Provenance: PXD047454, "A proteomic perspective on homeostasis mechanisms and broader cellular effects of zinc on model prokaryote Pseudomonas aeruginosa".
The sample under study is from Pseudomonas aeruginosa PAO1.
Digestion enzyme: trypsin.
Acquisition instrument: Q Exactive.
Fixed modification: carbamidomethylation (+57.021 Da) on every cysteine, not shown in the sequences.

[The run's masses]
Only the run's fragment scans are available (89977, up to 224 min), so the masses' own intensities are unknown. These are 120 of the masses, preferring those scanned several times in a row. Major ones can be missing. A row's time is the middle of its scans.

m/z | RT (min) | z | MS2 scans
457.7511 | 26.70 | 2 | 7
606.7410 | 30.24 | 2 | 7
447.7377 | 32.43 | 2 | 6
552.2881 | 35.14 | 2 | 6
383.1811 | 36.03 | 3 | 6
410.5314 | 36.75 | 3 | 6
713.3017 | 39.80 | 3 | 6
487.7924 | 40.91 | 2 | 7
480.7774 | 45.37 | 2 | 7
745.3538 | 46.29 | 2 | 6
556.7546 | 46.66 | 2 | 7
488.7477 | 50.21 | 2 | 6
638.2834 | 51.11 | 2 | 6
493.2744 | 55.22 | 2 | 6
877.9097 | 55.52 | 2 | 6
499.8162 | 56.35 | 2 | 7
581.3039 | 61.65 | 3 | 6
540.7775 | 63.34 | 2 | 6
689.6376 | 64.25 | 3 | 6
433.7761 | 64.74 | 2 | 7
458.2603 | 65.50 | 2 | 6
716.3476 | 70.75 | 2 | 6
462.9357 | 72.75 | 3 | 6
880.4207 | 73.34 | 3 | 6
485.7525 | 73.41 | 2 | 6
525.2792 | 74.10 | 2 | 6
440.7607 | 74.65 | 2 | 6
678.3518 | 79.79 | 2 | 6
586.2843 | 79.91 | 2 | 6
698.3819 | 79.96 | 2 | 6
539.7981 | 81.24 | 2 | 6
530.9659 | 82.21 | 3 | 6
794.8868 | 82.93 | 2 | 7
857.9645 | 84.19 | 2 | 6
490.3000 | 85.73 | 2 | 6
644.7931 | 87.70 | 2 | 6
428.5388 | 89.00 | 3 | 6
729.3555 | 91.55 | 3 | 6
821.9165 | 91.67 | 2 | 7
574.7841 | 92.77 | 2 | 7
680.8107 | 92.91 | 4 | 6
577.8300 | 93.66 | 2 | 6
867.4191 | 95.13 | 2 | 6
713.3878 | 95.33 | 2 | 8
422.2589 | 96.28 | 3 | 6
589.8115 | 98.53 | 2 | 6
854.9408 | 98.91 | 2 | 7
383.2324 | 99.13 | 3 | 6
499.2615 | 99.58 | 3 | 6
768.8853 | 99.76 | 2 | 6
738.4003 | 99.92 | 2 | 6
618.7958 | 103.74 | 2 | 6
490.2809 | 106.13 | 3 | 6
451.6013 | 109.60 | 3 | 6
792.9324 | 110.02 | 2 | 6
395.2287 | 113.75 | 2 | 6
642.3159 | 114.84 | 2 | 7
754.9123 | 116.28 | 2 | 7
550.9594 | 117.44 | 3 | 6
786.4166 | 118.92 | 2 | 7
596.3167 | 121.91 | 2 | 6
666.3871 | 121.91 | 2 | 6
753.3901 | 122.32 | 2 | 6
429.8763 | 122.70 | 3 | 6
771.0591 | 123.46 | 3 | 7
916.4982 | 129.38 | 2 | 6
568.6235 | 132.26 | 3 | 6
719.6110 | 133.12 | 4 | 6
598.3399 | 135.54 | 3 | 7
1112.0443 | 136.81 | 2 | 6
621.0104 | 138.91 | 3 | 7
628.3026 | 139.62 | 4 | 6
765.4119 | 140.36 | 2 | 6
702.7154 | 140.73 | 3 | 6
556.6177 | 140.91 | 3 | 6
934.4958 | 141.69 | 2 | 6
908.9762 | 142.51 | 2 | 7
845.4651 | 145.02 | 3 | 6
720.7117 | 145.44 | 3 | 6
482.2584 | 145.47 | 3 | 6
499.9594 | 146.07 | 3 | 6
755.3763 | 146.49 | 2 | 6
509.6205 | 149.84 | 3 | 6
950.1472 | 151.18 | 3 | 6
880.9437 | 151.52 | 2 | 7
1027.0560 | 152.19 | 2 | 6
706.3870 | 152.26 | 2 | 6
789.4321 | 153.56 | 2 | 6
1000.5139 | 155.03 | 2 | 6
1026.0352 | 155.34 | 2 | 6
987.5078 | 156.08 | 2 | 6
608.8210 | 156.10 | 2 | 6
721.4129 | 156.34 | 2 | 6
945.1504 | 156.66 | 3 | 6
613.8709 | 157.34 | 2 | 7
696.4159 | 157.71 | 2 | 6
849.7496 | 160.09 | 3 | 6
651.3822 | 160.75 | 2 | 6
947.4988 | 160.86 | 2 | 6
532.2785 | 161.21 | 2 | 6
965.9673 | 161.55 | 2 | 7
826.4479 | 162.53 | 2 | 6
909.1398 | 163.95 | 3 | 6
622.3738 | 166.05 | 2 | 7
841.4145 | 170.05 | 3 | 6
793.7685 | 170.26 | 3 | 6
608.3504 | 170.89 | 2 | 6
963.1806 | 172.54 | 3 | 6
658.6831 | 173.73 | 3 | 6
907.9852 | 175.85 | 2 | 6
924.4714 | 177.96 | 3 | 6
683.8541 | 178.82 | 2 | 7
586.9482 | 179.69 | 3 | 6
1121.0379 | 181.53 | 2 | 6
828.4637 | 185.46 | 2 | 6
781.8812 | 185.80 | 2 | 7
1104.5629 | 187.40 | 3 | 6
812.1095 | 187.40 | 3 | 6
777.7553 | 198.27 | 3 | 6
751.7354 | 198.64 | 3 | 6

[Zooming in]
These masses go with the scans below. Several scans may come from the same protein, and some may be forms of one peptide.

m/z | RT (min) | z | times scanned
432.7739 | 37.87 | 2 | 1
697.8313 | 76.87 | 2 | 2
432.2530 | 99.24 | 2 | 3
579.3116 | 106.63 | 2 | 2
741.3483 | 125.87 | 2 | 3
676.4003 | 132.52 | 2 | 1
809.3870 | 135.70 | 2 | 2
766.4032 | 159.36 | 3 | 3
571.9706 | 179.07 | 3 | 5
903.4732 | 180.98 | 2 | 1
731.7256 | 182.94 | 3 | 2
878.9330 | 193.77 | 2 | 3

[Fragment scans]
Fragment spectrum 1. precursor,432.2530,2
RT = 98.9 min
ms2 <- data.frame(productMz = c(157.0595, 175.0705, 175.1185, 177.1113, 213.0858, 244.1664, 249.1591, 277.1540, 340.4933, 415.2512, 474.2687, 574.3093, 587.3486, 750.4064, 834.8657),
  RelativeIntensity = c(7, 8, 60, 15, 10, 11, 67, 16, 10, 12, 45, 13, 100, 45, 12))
Labelled peaks: 175.1185 [y1], 249.1591 [a2], 277.1540 [b2], 474.2687 [y4], 587.3486 [y5], 750.4064 [y6]
Candidate peptides:
  IYLGLER [confident, 99%]

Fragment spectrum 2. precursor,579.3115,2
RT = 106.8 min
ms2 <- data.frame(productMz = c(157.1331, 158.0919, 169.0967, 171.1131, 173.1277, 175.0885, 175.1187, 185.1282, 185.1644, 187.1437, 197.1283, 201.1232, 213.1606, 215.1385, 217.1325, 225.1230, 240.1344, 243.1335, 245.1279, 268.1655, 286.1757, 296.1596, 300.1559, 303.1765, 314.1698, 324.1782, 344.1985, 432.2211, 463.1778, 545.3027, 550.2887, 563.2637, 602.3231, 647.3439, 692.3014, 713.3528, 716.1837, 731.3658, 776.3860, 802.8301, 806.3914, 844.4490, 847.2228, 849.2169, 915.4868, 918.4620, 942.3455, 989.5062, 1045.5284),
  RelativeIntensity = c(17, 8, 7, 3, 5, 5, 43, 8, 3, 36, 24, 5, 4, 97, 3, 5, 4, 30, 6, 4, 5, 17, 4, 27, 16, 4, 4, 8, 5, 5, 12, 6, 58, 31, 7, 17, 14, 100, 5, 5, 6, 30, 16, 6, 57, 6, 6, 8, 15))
Labelled peaks: 157.1331 [int. IA-CO], 158.0919 [y1-NH3], 171.1131 [int. GL], 175.1187 [y1], 185.1282 [int. IA], 215.1385 [a2], 225.1230 [b2-H2O], 243.1335 [b2], 286.1757 [a3], 296.1596 [b3-H2O], 300.1559 [int. IEG], 303.1765 [y3], 314.1698 [b3], 432.2211 [y4], 545.3027 [y5], 602.3231 [y6], 713.3528 [y7-H2O], 731.3658 [y7], 844.4490 [y8], 915.4868 [y9]
Candidate peptides:
  EIAIEGLEGAR [confident, 99%]

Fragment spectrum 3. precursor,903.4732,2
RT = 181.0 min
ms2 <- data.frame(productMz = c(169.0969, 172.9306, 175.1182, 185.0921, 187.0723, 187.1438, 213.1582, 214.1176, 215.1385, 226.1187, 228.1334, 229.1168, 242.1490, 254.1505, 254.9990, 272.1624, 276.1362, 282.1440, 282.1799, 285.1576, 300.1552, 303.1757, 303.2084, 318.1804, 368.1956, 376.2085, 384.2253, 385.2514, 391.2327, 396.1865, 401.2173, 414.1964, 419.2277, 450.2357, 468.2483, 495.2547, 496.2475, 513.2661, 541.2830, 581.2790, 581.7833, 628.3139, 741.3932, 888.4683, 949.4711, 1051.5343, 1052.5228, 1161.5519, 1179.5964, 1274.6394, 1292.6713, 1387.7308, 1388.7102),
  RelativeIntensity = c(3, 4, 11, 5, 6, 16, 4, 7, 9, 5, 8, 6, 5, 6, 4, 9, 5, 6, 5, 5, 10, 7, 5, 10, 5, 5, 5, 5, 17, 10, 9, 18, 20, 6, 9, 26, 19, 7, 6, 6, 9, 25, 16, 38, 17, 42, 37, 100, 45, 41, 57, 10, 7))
Labelled peaks: 175.1182 [y1], 185.0921 [int. PS], 187.1438 [a2], 215.1385 [b2], 229.1168 [int. DL], 254.1505 [b3-H2O], 272.1624 [b3], 318.1804 [int. LGF], 391.2327 [a4], 401.2173 [b4-H2O], 419.2277 [b4], 496.2475 [y4], 581.2790 [y10^2], 581.7833 [y10^2 13C], 949.4711 [y8], 1161.5519 [y10], 1274.6394 [y11], 1387.7308 [y12]
Candidate peptides:
  TLGFILPDLENPSYAR [confident, 98%]
Probably mixed in: EGLNVLQYFISTHGAR (2+), giving 187.0723 [b2], 300.1552 [b3], 303.1757 [y3], 414.1964 [b4], 513.2661 [b5], 541.2830 [y5], 628.3139 [y6], 741.3932 [y7], 888.4683 [y8], 1051.5343 [y9], 1292.6713 [y11]

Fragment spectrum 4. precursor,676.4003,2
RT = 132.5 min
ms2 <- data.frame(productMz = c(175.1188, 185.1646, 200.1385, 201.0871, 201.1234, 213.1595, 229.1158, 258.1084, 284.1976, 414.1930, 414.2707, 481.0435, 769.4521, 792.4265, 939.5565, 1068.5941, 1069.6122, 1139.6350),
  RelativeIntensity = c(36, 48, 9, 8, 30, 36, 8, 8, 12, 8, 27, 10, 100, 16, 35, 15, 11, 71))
Labelled peaks: 175.1188 [y1], 185.1646 [a2], 201.0871 [int. AE], 201.1234 [int. ID-CO], 213.1595 [b2], 229.1158 [int. ID], 258.1084 [int. AEG], 284.1976 [b3], 769.4521 [y7], 939.5565 [y9], 1068.5941 [y10], 1139.6350 [y11]
Candidate peptides:
  LVAEGLPVVAIDR [probable, 90%]

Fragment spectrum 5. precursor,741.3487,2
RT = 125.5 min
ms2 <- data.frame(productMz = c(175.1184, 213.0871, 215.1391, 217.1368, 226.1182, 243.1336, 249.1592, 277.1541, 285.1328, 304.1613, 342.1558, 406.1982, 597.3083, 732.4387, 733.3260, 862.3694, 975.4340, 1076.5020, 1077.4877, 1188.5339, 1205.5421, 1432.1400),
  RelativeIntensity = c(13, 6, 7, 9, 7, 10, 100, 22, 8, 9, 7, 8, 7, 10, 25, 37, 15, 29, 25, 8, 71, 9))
Labelled peaks: 175.1184 [y1], 215.1391 [int. TL], 243.1336 [int. IE], 249.1592 [a2], 277.1541 [b2], 304.1613 [y2], 406.1982 [b3], 733.3260 [y5], 862.3694 [y6], 1076.5020 [y8], 1205.5421 [y9]
Candidate peptides:
  YIETLENWEER [confident, 99%]

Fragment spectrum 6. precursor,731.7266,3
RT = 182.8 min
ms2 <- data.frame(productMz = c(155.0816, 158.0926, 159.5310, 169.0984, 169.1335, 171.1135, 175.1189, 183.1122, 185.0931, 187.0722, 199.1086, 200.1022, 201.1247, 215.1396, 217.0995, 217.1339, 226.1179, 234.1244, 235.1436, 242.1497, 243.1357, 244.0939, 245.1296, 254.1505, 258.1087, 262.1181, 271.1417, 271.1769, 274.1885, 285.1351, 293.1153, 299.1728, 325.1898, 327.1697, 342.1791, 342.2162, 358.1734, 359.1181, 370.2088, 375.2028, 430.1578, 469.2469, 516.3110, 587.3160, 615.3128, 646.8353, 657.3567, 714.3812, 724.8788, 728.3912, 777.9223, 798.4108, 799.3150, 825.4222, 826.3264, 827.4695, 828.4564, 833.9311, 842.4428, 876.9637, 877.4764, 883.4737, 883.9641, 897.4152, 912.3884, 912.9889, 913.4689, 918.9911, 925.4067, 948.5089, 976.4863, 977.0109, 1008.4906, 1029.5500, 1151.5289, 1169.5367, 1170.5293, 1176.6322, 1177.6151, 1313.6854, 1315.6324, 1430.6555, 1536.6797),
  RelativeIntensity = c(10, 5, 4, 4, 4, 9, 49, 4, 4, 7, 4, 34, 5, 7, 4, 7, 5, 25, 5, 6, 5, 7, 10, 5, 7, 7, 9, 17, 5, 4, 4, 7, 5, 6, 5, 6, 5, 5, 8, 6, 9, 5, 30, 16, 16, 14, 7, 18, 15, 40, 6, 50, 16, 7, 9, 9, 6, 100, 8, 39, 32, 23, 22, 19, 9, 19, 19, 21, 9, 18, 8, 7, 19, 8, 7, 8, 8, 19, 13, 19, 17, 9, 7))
Labelled peaks: 158.0926 [y1-NH3], 175.1189 [y1], 200.1022 [b3], 242.1497 [int. AVA], 271.1769 [y2-NH3], 299.1728 [b4], 342.2162 [y3-NH3], 370.2088 [b5], 657.3567 [y11^2], 777.9223 [y14^2], 828.4564 [y15^2], 876.9637 [y16^2], 1029.5500 [y9], 1176.6322 [y10], 1313.6854 [y11]
Candidate peptides:
  AGAVAAPTAGLHFDEALLEAIR [probable, 90%]

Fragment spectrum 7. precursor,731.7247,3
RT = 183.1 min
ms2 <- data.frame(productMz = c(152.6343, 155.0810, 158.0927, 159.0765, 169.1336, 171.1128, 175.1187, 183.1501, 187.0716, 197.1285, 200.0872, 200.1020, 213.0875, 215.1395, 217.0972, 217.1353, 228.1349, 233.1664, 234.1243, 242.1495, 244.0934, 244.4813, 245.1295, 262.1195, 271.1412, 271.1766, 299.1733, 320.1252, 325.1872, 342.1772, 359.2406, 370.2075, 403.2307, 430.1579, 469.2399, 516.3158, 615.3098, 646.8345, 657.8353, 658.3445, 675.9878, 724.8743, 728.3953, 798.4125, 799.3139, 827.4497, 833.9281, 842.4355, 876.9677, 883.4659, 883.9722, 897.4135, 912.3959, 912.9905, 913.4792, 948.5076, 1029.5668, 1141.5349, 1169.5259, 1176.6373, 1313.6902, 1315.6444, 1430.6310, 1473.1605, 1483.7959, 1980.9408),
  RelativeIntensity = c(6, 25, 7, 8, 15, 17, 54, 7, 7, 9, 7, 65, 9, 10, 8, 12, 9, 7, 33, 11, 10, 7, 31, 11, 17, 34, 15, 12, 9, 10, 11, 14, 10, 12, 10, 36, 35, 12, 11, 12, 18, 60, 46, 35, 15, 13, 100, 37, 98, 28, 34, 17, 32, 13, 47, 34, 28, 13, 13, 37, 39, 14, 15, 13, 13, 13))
Same precursor as scan 6 and at about the same time. The peaks in common include scan 6's b3, b4, b5, y1, y9, y10, y11 and y16^2.
Labelled peaks: 158.0927 [y1-NH3], 175.1187 [y1], 200.1020 [b3], 228.1349 [int. GAV], 242.1495 [int. AVA], 271.1766 [y2-NH3], 299.1733 [b4], 359.2406 [y3], 370.2075 [b5], 876.9677 [y16^2], 1029.5668 [y9], 1176.6373 [y10], 1313.6902 [y11], 1483.7959 [y13]
Candidate peptides:
  AGAVAAPTAGLHFDEALLEAIR [probable, 90%]

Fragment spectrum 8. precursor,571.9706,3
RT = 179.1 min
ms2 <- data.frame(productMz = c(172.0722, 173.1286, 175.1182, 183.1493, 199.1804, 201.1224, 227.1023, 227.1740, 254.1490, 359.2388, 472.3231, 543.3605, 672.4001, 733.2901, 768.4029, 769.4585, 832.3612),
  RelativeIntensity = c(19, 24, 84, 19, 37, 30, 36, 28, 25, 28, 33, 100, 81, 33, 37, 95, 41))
Labelled peaks: 175.1182 [y1], 199.1804 [int. LI-CO], 227.1023 [int. PE], 227.1740 [int. LI], 359.2388 [y3], 472.3231 [y4], 543.3605 [y5], 672.4001 [y6], 769.4585 [y7], 832.3612 [b7]
Candidate peptides:
  VADFHFDLPEALIAR [confident, 99%]

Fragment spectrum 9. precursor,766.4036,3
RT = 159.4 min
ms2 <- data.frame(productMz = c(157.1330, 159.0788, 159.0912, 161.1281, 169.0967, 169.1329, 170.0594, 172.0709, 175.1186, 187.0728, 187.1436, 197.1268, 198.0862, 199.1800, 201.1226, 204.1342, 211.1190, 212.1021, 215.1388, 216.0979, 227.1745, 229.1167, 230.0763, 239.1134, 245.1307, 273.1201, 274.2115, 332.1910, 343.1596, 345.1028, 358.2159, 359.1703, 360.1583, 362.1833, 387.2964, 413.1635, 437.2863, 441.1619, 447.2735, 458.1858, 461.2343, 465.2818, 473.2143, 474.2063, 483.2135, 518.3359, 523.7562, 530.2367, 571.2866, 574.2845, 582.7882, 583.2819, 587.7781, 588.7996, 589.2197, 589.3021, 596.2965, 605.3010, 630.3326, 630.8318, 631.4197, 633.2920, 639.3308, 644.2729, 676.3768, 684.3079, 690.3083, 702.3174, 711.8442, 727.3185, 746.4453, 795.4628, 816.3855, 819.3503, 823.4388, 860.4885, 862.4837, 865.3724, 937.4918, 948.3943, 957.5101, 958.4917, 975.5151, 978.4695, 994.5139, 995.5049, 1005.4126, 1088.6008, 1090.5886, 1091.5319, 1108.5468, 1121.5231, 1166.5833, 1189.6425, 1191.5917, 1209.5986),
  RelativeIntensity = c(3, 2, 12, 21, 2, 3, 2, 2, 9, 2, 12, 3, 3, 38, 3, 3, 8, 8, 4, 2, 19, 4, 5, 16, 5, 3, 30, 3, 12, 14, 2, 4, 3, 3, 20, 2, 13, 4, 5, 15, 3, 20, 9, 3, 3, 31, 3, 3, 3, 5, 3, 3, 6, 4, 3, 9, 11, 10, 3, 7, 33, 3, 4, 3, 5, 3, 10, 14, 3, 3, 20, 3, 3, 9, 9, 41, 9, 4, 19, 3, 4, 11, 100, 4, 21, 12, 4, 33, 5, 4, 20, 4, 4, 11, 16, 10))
Labelled peaks: nothing assigned
Candidate peptides: no confident match

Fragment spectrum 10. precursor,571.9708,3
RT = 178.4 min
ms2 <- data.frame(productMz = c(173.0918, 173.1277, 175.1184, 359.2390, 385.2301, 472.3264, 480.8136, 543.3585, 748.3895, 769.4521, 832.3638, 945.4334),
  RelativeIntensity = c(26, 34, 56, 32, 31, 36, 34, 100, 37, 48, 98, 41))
The same precursor as scan 8. The peaks in common include scan 8's b7, y1, y3, y4, y5 and y7.
Labelled peaks: 175.1184 [y1], 359.2390 [y3], 385.2301 [y7^2], 472.3264 [y4], 543.3585 [y5], 769.4521 [y7], 832.3638 [b7], 945.4334 [b8]
Candidate peptides:
  VADFHFDLPEALIAR [probable, 90%]

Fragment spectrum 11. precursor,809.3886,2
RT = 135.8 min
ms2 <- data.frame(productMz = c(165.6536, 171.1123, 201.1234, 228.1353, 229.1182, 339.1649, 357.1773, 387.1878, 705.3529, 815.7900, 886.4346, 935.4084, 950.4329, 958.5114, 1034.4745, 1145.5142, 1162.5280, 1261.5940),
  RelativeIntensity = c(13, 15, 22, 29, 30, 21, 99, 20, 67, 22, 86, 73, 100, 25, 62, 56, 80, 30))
Labelled peaks: 201.1234 [a2], 228.1353 [int. QV], 229.1182 [b2], 339.1649 [b3-H2O], 357.1773 [b3], 705.3529 [y5], 935.4084 [y7], 1034.4745 [y8], 1145.5142 [y9-NH3], 1162.5280 [y9], 1261.5940 [y10]
Candidate peptides:
  VEQVQVDDLACWR [confident, 99%]

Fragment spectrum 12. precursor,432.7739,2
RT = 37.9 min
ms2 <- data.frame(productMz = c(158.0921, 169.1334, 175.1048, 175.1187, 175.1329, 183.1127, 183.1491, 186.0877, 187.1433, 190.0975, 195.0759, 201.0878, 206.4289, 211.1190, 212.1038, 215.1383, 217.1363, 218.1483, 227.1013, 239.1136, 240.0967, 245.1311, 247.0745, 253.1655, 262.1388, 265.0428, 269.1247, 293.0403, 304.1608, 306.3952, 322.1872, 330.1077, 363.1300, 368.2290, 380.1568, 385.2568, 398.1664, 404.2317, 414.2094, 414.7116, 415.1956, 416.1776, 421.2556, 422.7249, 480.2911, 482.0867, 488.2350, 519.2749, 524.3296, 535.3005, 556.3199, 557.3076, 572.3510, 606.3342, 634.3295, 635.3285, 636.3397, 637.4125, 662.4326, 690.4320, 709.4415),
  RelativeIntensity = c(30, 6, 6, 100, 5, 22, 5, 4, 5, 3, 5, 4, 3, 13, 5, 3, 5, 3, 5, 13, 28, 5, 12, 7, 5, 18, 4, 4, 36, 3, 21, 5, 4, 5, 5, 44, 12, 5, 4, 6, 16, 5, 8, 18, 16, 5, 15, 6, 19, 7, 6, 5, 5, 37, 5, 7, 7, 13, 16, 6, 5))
Labelled peaks: nothing assigned
Candidate peptides: none found

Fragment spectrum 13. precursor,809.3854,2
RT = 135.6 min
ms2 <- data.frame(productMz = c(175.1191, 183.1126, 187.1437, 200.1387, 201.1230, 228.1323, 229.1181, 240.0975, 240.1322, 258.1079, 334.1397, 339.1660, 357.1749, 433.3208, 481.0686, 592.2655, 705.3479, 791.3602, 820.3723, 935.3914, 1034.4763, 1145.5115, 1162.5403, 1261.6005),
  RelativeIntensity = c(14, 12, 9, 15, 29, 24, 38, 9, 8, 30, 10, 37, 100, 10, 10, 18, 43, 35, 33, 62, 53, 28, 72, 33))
Same precursor as scan 11 and at about the same time. Recurring here: scan 11's b2, b3, y5, y7, y8, y9 and y10.
Labelled peaks: 175.1191 [y1], 200.1387 [int. QV-CO], 201.1230 [a2], 228.1323 [int. QV], 229.1181 [b2], 240.0975 [int. EQ-H2O], 258.1079 [int. EQ], 339.1660 [b3-H2O], 357.1749 [b3], 592.2655 [y4], 705.3479 [y5], 820.3723 [y6], 935.3914 [y7], 1034.4763 [y8], 1145.5115 [y9-NH3], 1162.5403 [y9], 1261.6005 [y10]
Candidate peptides:
  VEQVQVDDLACWR [confident, 99%]

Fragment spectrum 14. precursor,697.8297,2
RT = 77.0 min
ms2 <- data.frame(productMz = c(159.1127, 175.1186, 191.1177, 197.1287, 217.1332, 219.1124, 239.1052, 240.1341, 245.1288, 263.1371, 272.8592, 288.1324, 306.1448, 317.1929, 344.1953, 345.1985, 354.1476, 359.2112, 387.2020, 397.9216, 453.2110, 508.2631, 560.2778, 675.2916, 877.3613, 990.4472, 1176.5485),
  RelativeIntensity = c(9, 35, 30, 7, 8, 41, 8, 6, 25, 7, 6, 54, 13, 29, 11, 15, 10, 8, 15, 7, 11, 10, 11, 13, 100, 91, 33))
Labelled peaks: 175.1186 [y1], 191.1177 [a2], 219.1124 [b2], 288.1324 [b3-H2O], 306.1448 [b3], 317.1929 [y3], 387.2020 [b4-H2O], 560.2778 [y5], 877.3613 [y8], 990.4472 [y9], 1176.5485 [y11]
Candidate peptides:
  FASVISDDQDAAR [confident, 99%]

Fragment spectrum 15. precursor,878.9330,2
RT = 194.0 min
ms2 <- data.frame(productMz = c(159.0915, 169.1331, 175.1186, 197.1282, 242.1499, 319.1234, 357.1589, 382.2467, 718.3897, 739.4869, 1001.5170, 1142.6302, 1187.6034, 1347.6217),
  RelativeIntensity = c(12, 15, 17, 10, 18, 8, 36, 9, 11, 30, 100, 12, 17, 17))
Labelled peaks: 159.0915 [imm W], 169.1331 [int. VP-CO], 175.1186 [y1], 197.1282 [int. VP], 357.1589 [int. PVC], 718.3897 [y6], 1001.5170 [y8], 1187.6034 [y9], 1347.6217 [y10]
Candidate peptides:
  GGVPVCWPWFGPLER [probable, 90%]

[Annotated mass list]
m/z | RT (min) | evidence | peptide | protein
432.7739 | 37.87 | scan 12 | not assigned | -
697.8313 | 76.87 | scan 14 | FASVISDDQDAAR | fruR
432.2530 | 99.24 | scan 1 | IYLGLER | Putative glucose-6-phosphate 1-epimerase (Q9HTE2)
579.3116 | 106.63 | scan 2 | EIAIEGLEGAR | Putative glucose-6-phosphate 1-epimerase (Q9HTE2)
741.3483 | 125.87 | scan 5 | YIETLENWEER | Putative glucose-6-phosphate 1-epimerase (Q9HTE2)
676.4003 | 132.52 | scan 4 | LVAEGLPVVAIDR | fruR
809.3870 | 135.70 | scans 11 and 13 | VEQVQVDDLACWR | Putative glucose-6-phosphate 1-epimerase (Q9HTE2)
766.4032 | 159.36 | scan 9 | not assigned | -
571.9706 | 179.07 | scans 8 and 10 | VADFHFDLPEALIAR | queA
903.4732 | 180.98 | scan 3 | TLGFILPDLENPSYAR | fruR
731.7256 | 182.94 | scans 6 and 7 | AGAVAAPTAGLHFDEALLEAIR | queA
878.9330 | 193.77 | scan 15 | GGVPVCWPWFGPLER | Putative glucose-6-phosphate 1-epimerase (Q9HTE2)

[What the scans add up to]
- Scans 1, 2, 5, 11, 13 and 15: 5 peptides of Putative glucose-6-phosphate 1-epimerase (PA5422, Q9HTE2). These scans cover residues 23-35, 80-94, 194-215 and 230-236 of its 318 residues.
- Scans 3, 4 and 14: 3 peptides of Fructose transport system repressor FruR (fruR, Q9HY54). These scans cover residues 63-78, 137-149 and 156-168 of its 329 residues.
- Scans 6, 7, 8 and 10: 2 peptides of S-adenosylmethionine:tRNA ribosyltransferase-isomerase (queA, Q9HXH8). These scans cover residues 3-17 and 169-190 of its 347 residues.